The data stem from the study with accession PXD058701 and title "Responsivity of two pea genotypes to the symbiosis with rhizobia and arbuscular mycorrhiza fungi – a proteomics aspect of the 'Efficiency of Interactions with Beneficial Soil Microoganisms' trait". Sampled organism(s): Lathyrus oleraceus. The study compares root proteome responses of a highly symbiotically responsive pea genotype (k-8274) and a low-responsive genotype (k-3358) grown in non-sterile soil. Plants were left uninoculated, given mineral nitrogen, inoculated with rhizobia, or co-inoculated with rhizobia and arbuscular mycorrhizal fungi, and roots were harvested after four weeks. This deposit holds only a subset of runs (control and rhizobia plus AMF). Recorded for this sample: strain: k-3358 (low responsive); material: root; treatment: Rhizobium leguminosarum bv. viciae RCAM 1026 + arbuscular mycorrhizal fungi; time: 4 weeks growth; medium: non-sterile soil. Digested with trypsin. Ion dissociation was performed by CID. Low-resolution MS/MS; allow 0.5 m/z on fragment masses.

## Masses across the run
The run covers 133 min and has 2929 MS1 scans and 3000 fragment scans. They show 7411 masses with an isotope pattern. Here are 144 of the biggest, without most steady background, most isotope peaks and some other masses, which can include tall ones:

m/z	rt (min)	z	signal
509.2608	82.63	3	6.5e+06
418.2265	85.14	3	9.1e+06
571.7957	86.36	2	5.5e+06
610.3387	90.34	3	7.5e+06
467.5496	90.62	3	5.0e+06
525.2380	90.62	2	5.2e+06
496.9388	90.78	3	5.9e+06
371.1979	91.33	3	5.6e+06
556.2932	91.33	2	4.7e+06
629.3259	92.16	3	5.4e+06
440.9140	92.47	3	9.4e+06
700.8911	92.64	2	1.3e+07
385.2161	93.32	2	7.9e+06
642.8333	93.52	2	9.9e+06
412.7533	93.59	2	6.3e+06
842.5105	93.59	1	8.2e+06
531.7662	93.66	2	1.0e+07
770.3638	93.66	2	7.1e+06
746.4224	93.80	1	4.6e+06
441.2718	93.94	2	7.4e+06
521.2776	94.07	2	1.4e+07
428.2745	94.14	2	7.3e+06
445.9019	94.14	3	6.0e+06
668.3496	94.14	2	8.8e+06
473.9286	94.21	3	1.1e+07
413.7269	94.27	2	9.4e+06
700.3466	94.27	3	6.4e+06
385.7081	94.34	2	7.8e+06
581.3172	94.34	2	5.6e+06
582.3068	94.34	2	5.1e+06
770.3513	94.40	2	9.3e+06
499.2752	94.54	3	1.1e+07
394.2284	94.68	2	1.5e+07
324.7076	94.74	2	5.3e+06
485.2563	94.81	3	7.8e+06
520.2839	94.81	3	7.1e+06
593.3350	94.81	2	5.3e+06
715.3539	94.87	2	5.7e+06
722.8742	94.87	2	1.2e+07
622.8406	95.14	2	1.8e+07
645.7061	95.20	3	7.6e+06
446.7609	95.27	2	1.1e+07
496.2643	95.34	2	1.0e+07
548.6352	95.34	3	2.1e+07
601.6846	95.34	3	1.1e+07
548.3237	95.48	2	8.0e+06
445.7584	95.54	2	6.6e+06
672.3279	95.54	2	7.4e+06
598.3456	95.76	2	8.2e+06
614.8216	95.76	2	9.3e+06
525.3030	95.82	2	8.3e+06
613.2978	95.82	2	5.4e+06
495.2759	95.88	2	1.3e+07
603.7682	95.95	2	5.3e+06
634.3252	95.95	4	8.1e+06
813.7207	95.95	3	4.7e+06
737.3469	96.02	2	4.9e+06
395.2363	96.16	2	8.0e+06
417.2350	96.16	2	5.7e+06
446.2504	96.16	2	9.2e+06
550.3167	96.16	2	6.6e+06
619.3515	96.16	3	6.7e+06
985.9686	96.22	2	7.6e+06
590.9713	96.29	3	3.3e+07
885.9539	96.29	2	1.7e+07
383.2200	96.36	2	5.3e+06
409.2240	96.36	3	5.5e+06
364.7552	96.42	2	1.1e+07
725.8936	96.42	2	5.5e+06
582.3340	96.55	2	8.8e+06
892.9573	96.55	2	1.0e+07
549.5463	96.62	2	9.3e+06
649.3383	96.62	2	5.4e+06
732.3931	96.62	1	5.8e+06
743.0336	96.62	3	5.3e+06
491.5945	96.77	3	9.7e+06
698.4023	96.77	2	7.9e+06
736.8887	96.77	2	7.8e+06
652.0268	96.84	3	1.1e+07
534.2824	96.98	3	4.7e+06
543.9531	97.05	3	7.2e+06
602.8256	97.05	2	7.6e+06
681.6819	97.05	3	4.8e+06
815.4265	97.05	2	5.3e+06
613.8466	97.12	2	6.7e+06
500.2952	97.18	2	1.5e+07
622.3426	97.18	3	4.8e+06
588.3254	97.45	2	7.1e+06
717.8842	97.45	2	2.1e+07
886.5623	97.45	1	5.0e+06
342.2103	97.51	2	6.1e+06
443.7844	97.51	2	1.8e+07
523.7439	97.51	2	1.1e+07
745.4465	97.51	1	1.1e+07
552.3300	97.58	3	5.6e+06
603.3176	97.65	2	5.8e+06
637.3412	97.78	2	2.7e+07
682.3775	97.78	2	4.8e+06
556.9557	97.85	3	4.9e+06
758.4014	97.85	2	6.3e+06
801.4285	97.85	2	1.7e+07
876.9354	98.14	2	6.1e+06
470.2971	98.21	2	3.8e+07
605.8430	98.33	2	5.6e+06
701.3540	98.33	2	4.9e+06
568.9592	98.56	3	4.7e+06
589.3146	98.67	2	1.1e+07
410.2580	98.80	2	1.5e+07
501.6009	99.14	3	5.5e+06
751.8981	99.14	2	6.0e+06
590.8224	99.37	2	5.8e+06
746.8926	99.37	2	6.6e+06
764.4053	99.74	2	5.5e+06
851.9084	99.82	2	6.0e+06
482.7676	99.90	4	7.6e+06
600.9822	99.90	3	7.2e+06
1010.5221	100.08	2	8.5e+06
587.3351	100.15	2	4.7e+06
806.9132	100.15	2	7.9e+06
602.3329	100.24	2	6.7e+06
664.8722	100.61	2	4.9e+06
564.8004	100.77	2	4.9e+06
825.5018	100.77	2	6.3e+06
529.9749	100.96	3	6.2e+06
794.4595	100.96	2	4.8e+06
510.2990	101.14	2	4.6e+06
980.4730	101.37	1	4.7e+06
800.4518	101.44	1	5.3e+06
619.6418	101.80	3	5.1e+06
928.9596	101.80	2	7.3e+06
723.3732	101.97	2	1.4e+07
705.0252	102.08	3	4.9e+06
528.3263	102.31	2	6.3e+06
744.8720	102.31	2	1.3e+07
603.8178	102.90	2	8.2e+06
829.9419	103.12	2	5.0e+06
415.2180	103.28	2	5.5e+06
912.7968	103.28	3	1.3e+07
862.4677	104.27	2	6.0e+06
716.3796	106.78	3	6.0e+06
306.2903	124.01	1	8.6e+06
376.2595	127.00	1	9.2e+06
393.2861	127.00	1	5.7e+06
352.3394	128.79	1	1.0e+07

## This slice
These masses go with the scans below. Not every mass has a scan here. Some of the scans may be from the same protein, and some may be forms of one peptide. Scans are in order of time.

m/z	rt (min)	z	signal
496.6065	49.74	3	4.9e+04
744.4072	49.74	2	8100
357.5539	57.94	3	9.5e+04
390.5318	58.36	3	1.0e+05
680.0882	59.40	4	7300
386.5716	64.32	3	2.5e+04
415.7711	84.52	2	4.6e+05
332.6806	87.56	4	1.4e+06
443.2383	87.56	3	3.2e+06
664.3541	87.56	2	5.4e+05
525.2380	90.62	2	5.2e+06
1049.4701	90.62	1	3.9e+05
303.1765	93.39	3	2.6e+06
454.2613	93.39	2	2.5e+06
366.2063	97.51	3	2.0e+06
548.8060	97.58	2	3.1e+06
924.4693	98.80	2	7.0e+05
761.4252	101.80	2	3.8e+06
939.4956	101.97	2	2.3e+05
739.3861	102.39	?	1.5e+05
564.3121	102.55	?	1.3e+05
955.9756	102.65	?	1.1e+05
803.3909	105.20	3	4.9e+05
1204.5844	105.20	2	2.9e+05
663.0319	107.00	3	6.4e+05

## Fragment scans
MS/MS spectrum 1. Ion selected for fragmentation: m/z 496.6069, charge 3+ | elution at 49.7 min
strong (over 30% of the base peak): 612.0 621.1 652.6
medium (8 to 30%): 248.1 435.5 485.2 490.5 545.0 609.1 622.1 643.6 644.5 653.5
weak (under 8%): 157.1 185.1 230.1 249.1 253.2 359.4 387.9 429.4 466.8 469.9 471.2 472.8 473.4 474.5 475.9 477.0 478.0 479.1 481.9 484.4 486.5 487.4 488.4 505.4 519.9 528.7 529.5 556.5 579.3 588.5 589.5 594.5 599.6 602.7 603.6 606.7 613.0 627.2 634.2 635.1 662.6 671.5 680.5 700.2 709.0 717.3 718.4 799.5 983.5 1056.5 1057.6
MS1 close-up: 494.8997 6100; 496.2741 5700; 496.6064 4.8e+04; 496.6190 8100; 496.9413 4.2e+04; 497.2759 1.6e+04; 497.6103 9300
Top candidate: ALSKLNSGPDKETK [0.99]
From: ATP synthase subunit gamma, mitochondrial (KIW84_040333, A0A9D4X9X4)
Assignments: 157.1 (a2); 185.1 (b2); 230.1 (y2-H2O); 248.1 (y2); 387.9 (y7 2+); 487.4 (y4-H2O); 505.4 (y4); 545.0 (y10 2+); 556.5 (b11 2+); 609.1 (y11 2+); 612.0 (b12-H2O 2+); 621.1 (b12 2+); 627.2 (b6); 643.6 (y12-H2O 2+); 652.6 (y12 2+); 671.5 (b13 2+); 709.0 (y13 2+); 717.3 (y6); 718.4 (y6 13C); 983.5 (b10)

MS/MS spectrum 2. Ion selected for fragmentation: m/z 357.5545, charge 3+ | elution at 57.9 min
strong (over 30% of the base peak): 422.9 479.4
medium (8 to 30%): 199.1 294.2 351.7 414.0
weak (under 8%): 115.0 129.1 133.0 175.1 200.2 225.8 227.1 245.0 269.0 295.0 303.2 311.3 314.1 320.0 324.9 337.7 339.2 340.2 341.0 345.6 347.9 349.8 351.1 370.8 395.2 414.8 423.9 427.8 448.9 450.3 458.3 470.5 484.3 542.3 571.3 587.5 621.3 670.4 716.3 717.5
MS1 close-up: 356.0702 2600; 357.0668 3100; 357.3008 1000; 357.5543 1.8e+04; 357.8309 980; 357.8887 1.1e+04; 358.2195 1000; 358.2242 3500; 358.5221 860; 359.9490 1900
Top candidate: LLKEHFKR [0.98]
From: ATP citrate synthase (KIW84_023126, A0A9D4YG27)
Assignments: 175.1 (y1); 199.1 (a2); 225.8 (y3 2+); 227.1 (b2); 294.2 (y4 2+); 303.2 (y2); 311.3 (b5 2+); 320.0 (y7 3+); 349.8 (y5-H2O 2+); 351.7 (precursor-H2O 3+); 414.0 (y6-H2O 2+); 422.9 (y6 2+); 448.9 (b7 2+); 450.3 (y3); 479.4 (y7 2+); 484.3 (b4); 587.5 (y4); 716.3 (y5)

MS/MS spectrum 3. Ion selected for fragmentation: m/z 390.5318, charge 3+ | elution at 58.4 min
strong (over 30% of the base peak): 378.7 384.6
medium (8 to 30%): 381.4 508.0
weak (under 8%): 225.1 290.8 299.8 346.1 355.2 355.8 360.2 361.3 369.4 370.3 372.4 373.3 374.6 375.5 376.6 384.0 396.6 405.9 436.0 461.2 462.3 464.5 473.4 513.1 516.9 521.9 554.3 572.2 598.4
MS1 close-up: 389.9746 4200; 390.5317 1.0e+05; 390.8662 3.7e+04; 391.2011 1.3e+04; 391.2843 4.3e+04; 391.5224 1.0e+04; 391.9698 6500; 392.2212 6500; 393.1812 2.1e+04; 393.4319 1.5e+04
Top candidate: HSFTVHTGAGR [0.99]
From: diaminopimelate epimerase (KIW84_034017, A0A9D4XZ72)
Assignments: 225.1 (b2); 299.8 (y6 2+); 360.2 (y4); 361.3 (y4 13C); 384.6 (precursor-H2O 3+); 405.9 (b7 2+); 461.2 (y5); 462.3 (y5 13C); 508.0 (y10-H2O 2+); 516.9 (y10 2+); 554.3 (b5-H2O); 572.2 (b5)

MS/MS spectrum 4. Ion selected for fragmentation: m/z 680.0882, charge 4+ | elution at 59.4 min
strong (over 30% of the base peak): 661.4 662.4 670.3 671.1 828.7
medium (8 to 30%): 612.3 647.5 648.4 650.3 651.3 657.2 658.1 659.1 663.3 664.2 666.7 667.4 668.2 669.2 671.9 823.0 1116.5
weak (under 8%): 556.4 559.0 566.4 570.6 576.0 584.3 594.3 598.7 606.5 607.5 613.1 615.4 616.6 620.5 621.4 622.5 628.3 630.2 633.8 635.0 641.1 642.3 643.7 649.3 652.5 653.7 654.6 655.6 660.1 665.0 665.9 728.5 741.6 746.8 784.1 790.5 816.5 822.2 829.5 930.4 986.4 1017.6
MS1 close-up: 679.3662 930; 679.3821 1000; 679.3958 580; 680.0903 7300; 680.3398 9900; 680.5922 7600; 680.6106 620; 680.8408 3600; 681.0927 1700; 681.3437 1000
Top candidate: unassigned

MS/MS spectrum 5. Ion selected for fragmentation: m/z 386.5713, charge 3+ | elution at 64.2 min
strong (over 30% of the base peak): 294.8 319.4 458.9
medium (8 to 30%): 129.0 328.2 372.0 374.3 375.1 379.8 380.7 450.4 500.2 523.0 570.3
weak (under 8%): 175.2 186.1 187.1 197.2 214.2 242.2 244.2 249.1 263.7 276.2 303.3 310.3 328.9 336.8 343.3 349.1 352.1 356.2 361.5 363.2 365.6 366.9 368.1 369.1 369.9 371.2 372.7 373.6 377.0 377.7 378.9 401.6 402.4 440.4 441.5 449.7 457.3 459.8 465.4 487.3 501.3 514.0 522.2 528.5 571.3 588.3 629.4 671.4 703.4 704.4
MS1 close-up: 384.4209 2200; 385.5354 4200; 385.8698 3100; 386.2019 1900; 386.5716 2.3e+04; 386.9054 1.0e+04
Top candidate: LKNVDTIAKR [0.99]
From: ATP synthase subunit O, mitochondrial (KIW84_055786, A0A9D5AKD5)
Assignments: 175.2 (y1); 214.2 (a2); 242.2 (b2); 294.8 (y5 2+); 303.3 (y2); 328.2 (a3); 374.3 (y3); 458.9 (y8 2+); 487.3 (y4); 523.0 (y9 2+); 570.3 (b5); 588.3 (y5); 671.4 (b6); 703.4 (y6); 704.4 (y6 13C)

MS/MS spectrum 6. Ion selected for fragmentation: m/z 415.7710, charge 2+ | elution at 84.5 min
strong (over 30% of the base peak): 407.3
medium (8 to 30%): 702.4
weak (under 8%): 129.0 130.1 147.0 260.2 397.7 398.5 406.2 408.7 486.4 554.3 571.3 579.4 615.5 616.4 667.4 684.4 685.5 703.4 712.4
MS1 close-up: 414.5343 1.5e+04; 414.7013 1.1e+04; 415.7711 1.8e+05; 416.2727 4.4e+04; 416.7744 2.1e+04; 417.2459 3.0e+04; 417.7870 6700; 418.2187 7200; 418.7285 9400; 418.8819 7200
Top candidate: KSELLLK [0.98]
From: Glutathione S-transferase (KIW84_021437, A0A9D5B9B4)
Assignments: 129.0 (y1-H2O); 260.2 (y2); 571.3 (b5); 615.5 (y5); 616.4 (y5 13C); 702.4 (y6); 703.4 (y6 13C)

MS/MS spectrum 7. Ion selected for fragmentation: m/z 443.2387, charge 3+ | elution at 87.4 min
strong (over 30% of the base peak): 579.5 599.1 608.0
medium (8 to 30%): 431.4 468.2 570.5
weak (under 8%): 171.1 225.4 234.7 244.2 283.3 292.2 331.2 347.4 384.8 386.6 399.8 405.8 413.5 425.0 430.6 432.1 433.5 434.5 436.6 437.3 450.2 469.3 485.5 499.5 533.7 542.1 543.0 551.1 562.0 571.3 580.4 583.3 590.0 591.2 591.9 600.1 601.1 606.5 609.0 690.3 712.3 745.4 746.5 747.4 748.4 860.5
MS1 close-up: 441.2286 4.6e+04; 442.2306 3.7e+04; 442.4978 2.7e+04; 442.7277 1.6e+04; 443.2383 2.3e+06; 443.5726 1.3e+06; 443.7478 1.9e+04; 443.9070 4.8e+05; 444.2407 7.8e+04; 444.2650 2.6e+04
Top candidate: LGGFKIEDHSPK [0.99]
From: Glutathione S-transferase (KIW84_021437, A0A9D5B9B4)
Assignments: 171.1 (b2); 234.7 (y4 2+); 292.2 (y5 2+); 430.6 (b8 2+); 450.2 (y4-H2O); 468.2 (y4); 469.3 (y4 13C); 499.5 (b9 2+); 551.1 (y9 2+); 570.5 (y10-H2O 2+); 579.5 (y10 2+); 608.0 (y11 2+); 745.4 (b7); 746.5 (b7 13C)

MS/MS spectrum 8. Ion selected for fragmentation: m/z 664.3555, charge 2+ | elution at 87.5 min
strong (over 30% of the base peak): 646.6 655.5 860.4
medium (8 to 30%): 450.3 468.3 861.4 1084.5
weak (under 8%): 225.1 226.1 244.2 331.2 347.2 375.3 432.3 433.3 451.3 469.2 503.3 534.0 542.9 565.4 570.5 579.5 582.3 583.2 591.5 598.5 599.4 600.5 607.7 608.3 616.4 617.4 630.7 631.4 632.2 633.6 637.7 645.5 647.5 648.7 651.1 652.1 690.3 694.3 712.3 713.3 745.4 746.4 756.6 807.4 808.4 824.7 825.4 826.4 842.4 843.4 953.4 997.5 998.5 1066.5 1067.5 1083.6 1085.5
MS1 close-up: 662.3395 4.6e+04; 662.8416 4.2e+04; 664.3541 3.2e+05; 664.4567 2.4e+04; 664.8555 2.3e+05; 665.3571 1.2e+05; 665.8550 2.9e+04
The same neutral mass as scan 7, in a different charge state and at about the same time. Recurring here: scan 7's b7, y4 and y10 2+.
Top candidate: LGGFKIEDHSPK [0.99]
From: Glutathione S-transferase (KIW84_021437, A0A9D5B9B4)
Assignments: 226.1 (y2-H2O); 244.2 (y2); 331.2 (y3); 347.2 (a4); 450.3 (y4-H2O); 468.3 (y4); 469.2 (y4 13C); 579.5 (y10 2+); 583.2 (y5); 616.4 (b6); 617.4 (b6 13C); 655.5 (precursor-H2O 2+); 712.3 (y6); 713.3 (y6 13C); 745.4 (b7); 746.4 (b7 13C); 807.4 (y7-H2O); 825.4 (y7); 826.4 (y7 13C); 842.4 (b8-H2O); 860.4 (b8); 861.4 (b8 13C); 953.4 (y8); 997.5 (b9); 998.5 (b9 13C); 1066.5 (b10-H2O); 1084.5 (b10); 1085.5 (b10 13C)

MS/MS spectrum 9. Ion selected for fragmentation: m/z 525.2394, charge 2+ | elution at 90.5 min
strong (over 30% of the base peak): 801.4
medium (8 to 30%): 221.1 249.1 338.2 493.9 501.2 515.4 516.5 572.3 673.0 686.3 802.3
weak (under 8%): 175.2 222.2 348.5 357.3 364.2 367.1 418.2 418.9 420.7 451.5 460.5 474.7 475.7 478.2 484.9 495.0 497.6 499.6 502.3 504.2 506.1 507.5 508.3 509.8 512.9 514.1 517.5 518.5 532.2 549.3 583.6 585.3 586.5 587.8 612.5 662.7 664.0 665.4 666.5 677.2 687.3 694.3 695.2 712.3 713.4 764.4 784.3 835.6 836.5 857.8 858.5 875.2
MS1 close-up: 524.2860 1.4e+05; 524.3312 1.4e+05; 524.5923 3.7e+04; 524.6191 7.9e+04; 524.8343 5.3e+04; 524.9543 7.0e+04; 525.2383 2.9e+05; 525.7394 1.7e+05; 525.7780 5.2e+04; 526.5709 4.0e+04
Top candidate: TFDNAYYR [0.99]
From: Peroxidase (KIW84_042540, A0A9D4XB92)
Assignments: 175.2 (y1); 221.1 (a2); 249.1 (b2); 338.2 (y2); 364.2 (b3); 474.7 (y7 2+); 478.2 (b4); 501.2 (y3); 502.3 (y3 13C); 516.5 (precursor-H2O 2+); 532.2 (b5-NH3); 549.3 (b5); 572.3 (y4); 686.3 (y5); 687.3 (y5 13C); 694.3 (b6-H2O); 695.2 (b6-NH3); 712.3 (b6); 784.3 (y6-NH3); 801.4 (y6); 802.3 (y6 13C)

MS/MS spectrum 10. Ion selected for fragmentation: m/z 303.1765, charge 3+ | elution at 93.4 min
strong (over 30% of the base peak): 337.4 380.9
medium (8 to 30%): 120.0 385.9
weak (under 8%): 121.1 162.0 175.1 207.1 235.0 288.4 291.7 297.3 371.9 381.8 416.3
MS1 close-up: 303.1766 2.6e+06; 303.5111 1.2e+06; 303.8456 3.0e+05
Top candidate: FSAWIKR [0.98]
From: Glutathione S-transferase (KIW84_021437, A0A9D5B9B4)
Assignments: 120.0 (imm(F)); 175.1 (y1); 207.1 (a2); 235.0 (b2); 297.3 (precursor-H2O 3+); 337.4 (y5 2+); 380.9 (y6 2+); 416.3 (y3)

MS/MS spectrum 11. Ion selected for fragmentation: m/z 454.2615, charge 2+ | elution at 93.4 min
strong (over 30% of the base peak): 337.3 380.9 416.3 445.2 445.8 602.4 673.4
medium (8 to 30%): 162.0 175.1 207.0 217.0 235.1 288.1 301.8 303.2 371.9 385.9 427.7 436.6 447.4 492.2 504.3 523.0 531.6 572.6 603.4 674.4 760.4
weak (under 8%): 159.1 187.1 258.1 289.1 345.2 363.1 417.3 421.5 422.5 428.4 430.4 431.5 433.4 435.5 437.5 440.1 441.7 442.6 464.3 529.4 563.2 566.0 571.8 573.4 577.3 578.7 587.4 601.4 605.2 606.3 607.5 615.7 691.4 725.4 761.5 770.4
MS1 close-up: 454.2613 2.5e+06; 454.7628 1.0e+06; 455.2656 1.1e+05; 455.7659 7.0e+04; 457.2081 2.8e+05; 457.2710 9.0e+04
The same neutral mass as scan 10, at another charge and at about the same time. Shared peaks include that scan's b2, y1, y3, y5 2+ and y6 2+.
Top candidate: FSAWIKR [0.99]
From: Glutathione S-transferase (KIW84_021437, A0A9D5B9B4)
Assignments: 159.1 (imm(W)); 175.1 (y1); 207.0 (a2); 217.0 (b2-H2O); 235.1 (b2); 288.1 (b3-H2O); 301.8 (y4 2+); 303.2 (y2); 337.3 (y5 2+); 371.9 (y6-H2O 2+); 380.9 (y6 2+); 416.3 (y3); 417.3 (y3 13C); 445.2 (precursor-H2O 2+); 464.3 (a4); 492.2 (b4); 577.3 (a5); 602.4 (y4); 603.4 (y4 13C); 673.4 (y5); 674.4 (y5 13C); 760.4 (y6); 761.5 (y6 13C)

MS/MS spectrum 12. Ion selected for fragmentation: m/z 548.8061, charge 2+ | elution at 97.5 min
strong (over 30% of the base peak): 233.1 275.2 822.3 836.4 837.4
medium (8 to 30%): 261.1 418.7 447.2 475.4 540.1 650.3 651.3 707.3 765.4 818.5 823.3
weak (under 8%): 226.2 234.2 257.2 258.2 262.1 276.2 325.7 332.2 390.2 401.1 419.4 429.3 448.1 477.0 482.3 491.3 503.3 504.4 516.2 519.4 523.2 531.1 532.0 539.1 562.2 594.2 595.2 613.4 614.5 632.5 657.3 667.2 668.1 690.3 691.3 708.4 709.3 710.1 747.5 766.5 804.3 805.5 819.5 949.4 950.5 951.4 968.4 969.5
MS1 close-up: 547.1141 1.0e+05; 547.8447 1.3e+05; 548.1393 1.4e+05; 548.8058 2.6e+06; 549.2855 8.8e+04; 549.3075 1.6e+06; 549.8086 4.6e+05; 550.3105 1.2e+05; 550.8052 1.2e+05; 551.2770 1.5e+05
Top candidate: FLADFIDKK [0.99]
From: Glutathione S-transferase (KIW84_021437, A0A9D5B9B4)
Assignments: 233.1 (a2); 257.2 (y2-H2O); 261.1 (b2); 275.2 (y2); 332.2 (b3); 390.2 (y3); 418.7 (y7 2+); 447.2 (b4); 448.1 (b4 13C); 475.4 (y8 2+); 503.3 (y4); 540.1 (precursor-H2O 2+); 594.2 (b5); 595.2 (b5 13C); 650.3 (y5); 651.3 (y5 13C); 707.3 (b6); 765.4 (y6); 766.5 (y6 13C); 804.3 (b7-H2O); 805.5 (b7-H2O 13C); 818.5 (y7-H2O); 819.5 (y7-H2O 13C); 822.3 (b7); 823.3 (b7 13C); 836.4 (y7); 837.4 (y7 13C); 949.4 (y8); 950.5 (b8); 951.4 (b8 13C)

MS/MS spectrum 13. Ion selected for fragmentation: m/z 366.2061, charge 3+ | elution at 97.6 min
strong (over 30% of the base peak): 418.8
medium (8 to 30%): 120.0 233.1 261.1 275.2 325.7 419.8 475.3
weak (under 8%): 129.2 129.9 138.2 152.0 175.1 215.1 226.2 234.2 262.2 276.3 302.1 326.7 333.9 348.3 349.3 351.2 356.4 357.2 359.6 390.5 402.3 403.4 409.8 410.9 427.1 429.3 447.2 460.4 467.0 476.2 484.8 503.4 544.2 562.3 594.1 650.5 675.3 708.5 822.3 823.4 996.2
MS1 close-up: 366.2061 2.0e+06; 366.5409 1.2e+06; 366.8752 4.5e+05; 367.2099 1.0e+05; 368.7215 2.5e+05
The same neutral mass as scan 12, at another charge and at about the same time. Shared peaks include scan 12's b4, b5, b7, y2, y3, y4, y7 2+ and y8 2+.
Top candidate: FLADFIDKK [0.99]
From: Glutathione S-transferase (KIW84_021437, A0A9D5B9B4)
Assignments: 120.0 (imm(F)); 129.2 (y1-H2O); 233.1 (a2); 261.1 (b2); 275.2 (y2); 325.7 (y5 2+); 390.5 (y3); 409.8 (y7-H2O 2+); 418.8 (y7 2+); 447.2 (b4); 475.3 (y8 2+); 503.4 (y4); 594.1 (b5); 822.3 (b7); 823.4 (b7 13C)

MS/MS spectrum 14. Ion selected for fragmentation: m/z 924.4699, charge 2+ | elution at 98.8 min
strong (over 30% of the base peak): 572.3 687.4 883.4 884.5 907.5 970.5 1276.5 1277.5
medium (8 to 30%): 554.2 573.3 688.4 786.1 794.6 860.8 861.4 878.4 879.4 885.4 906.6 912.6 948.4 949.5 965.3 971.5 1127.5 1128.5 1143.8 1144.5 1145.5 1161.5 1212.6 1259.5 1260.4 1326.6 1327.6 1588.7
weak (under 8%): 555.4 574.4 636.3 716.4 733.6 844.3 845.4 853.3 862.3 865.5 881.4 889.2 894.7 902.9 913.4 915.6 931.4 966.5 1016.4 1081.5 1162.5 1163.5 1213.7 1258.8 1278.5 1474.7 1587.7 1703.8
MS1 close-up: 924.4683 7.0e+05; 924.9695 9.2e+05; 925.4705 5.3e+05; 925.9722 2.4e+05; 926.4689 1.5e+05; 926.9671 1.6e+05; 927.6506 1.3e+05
Top candidate: IFNFNNQSPVDPTLNK [0.99]
From: Peroxidase (KIW84_042540, A0A9D4XB92)
Assignments: 554.2 (y5-H2O); 572.3 (y5); 573.3 (y5 13C); 636.3 (b5); 687.4 (y6); 688.4 (y6 13C); 794.6 (y14 2+); 861.4 (b7-NH3); 862.3 (b7-NH3 13C); 865.5 (y8-H2O); 878.4 (b7); 883.4 (y8); 884.5 (y8 13C); 915.6 (precursor-H2O 2+); 948.4 (b8-NH3); 949.5 (b8-NH3 13C); 965.3 (b8); 966.5 (b8 13C); 970.5 (y9); 971.5 (y9 13C); 1081.5 (y10-NH3); 1144.5 (b10-NH3); 1145.5 (b10-NH3 13C); 1161.5 (b10); 1162.5 (b10 13C); 1212.6 (y11); 1213.7 (y11 13C); 1259.5 (b11-NH3); 1260.4 (b11-NH3 13C); 1276.5 (b11); 1277.5 (b11 13C); 1326.6 (y12); 1327.6 (y12 13C); 1474.7 (b13)

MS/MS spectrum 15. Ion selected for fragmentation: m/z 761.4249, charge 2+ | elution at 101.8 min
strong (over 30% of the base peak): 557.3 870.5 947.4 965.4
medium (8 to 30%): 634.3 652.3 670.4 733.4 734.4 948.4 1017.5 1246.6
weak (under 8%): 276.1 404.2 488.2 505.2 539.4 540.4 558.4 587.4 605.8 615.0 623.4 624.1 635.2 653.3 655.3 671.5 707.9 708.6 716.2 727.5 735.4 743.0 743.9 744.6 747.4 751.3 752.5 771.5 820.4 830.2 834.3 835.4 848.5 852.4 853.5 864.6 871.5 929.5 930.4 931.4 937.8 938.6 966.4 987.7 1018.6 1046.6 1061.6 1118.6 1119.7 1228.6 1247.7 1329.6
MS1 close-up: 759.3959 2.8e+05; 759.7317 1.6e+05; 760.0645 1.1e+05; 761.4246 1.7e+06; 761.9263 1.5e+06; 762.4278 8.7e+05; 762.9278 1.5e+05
Top candidate: FQQTFVTIPATLR [0.99]
From: Peroxidase (KIW84_042540, A0A9D4XB92)
Assignments: 276.1 (b2); 404.2 (b3); 505.2 (b4); 557.3 (y5); 558.4 (y5 13C); 624.1 (y11 2+); 634.3 (b5-H2O); 652.3 (b5); 670.4 (y6); 671.5 (y6 13C); 733.4 (b6-H2O); 751.3 (b6); 771.5 (y7); 834.3 (b7-H2O); 852.4 (b7); 870.5 (y8); 871.5 (y8 13C); 947.4 (b8-H2O); 965.4 (b8); 966.4 (b8 13C); 1017.5 (y9); 1018.6 (y9 13C); 1118.6 (y10); 1119.7 (y10 13C); 1246.6 (y11); 1247.7 (y11 13C)

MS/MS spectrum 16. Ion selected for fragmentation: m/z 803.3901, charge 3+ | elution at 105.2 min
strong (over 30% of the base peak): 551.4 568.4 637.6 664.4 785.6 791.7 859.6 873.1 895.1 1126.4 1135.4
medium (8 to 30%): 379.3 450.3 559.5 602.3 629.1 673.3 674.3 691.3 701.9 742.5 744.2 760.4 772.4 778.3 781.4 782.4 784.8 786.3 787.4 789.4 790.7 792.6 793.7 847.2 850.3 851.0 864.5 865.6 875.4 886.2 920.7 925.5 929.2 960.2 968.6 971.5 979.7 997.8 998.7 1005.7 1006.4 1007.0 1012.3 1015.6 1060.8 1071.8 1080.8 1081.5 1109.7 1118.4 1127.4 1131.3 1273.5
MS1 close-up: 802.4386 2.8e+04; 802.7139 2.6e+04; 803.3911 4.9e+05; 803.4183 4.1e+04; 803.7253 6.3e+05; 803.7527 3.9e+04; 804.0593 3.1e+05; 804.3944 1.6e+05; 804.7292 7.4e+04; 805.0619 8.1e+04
Top candidate: ATVNSFASSGNVFNSNFITAMTK [0.99]
From: Peroxidase (KIW84_042540, A0A9D4XB92)
Assignments: 379.3 (y3); 450.3 (y4); 551.4 (y5); 568.4 (b12 2+); 637.6 (y11 2+); 664.4 (y6); 673.3 (b7-H2O); 674.3 (b7-H2O 13C); 691.3 (b7); 742.5 (b15 2+); 772.4 (y14 2+); 778.3 (b8); 859.6 (y16 2+); 873.1 (b17 2+); 895.1 (y17 2+); 925.5 (y8); 968.6 (y18 2+); 1012.3 (y9 or y19 2+); 1015.6 (b20 2+); 1126.4 (y10); 1127.4 (y10 13C); 1131.3 (b22 2+); 1135.4 (b12); 1273.5 (y11)

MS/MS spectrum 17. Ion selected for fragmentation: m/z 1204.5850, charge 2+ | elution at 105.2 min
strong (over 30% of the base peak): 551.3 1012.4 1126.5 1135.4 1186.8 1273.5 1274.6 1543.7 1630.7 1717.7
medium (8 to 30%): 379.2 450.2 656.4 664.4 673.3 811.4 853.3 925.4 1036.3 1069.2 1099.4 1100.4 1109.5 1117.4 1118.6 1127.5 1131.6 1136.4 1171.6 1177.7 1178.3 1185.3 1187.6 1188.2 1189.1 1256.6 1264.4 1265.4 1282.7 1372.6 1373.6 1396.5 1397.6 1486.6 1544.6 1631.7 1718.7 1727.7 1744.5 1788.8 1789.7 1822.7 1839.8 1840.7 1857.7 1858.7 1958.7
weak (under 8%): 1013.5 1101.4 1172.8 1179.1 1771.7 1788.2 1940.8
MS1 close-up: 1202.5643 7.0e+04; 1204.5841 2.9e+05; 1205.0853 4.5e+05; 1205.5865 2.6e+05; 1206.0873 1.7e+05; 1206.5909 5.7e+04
The same neutral mass as scan 16, at another charge and at about the same time. Shared peaks include that scan's b12, y3, y4, y5, y6, y8, y10 and y11.
Top candidate: ATVNSFASSGNVFNSNFITAMTK [0.99]
From: Peroxidase (KIW84_042540, A0A9D4XB92)
Assignments: 379.2 (y3); 450.2 (y4); 551.3 (y5); 664.4 (y6); 673.3 (b7-H2O); 811.4 (y7); 925.4 (y8); 1012.4 (y9); 1013.5 (y9 13C); 1036.3 (b11); 1069.2 (y20 2+); 1109.5 (y10-NH3 or y21-H2O 2+); 1117.4 (b12-H2O); 1126.5 (y10); 1127.5 (y10 13C); 1135.4 (b12); 1136.4 (b12 13C); 1256.6 (y11-NH3); 1264.4 (b13-H2O); 1265.4 (b13-NH3); 1273.5 (y11); 1274.6 (y11 13C); 1282.7 (b13); 1372.6 (y12); 1373.6 (y12 13C); 1396.5 (b14); 1397.6 (b14 13C); 1486.6 (y13); 1543.7 (y14); 1544.6 (y14 13C); 1630.7 (y15); 1631.7 (y15 13C); 1717.7 (y16); 1718.7 (y16 13C); 1727.7 (b17-NH3); 1744.5 (b17); 1771.7 (y17-NH3); 1788.8 (y17); 1789.7 (y17 13C); 1839.8 (b18-H2O); 1840.7 (b18-H2O 13C); 1857.7 (b18); 1858.7 (b18 13C); 1940.8 (b19-H2O); 1958.7 (b19)

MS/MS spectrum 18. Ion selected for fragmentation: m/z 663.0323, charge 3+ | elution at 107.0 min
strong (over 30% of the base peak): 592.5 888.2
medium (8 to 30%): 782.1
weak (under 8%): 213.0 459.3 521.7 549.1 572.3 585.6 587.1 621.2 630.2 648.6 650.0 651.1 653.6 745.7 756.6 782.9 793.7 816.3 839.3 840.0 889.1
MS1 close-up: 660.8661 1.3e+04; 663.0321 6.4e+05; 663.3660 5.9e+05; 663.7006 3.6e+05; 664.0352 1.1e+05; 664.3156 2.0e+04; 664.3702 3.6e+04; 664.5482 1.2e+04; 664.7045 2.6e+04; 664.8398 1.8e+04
Top candidate: VLPDPEKVYQFVLHFR [0.99]
From: Glutathione S-transferase (KIW84_021437, A0A9D5B9B4)
Assignments: 592.5 (y14 3+); 630.2 (y15 3+); 651.1 (b6); 782.1 (y12 2+); 888.2 (y14 2+)

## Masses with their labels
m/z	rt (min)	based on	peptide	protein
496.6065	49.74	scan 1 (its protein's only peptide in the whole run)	ALSKLNSGPDKETK	ATP synthase subunit gamma, mitochondrial (A0A9D4X9X4) (rests on one peptide)
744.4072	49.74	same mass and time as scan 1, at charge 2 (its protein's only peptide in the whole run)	ALSKLNSGPDKETK	ATP synthase subunit gamma, mitochondrial (A0A9D4X9X4) (rests on one peptide)
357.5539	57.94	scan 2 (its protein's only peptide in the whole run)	LLKEHFKR	ATP citrate synthase (A0A9D4YG27) (rests on one peptide)
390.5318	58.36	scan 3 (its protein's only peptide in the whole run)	HSFTVHTGAGR	diaminopimelate epimerase (A0A9D4XZ72) (rests on one peptide)
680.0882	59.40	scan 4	not assigned	-
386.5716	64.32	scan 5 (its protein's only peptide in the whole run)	LKNVDTIAKR	ATP synthase subunit O, mitochondrial (A0A9D5AKD5) (rests on one peptide)
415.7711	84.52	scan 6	KSELLLK	Glutathione S-transferase (A0A9D5B9B4)
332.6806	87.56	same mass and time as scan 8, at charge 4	LGGFKIEDHSPK	Glutathione S-transferase (A0A9D5B9B4)
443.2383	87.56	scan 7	LGGFKIEDHSPK	Glutathione S-transferase (A0A9D5B9B4)
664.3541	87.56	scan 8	LGGFKIEDHSPK	Glutathione S-transferase (A0A9D5B9B4)
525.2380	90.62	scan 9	TFDNAYYR	Peroxidase (A0A9D4XB92)
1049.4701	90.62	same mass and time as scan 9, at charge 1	TFDNAYYR	Peroxidase (A0A9D4XB92)
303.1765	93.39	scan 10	FSAWIKR	Glutathione S-transferase (A0A9D5B9B4)
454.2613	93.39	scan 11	FSAWIKR	Glutathione S-transferase (A0A9D5B9B4)
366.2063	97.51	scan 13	FLADFIDKK	Glutathione S-transferase (A0A9D5B9B4)
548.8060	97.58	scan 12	FLADFIDKK	Glutathione S-transferase (A0A9D5B9B4)
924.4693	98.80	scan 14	IFNFNNQSPVDPTLNK	Peroxidase (A0A9D4XB92)
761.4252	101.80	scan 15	FQQTFVTIPATLR	Peroxidase (A0A9D4XB92)
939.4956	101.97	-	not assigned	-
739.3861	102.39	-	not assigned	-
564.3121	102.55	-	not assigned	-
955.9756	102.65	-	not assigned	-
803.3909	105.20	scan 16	ATVNSFASSGNVFNSNFITAMTK	Peroxidase (A0A9D4XB92)
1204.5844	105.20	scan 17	ATVNSFASSGNVFNSNFITAMTK	Peroxidase (A0A9D4XB92)
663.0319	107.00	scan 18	VLPDPEKVYQFVLHFR	Glutathione S-transferase (A0A9D5B9B4)

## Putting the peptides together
- Scans 6, 7, 8, 10, 11, 12, 13 and 18: 5 peptides of Glutathione S-transferase (KIW84_021437, A0A9D5B9B4). These scans cover residues 43-49, 99-107, 172-190 and 200-215 of its 221 residues.
- Scans 9, 14, 15, 16 and 17: 4 peptides of Peroxidase (KIW84_042540, A0A9D4XB92). These scans cover residues 57-69, 217-232, 261-268 and 291-313 of its 334 residues.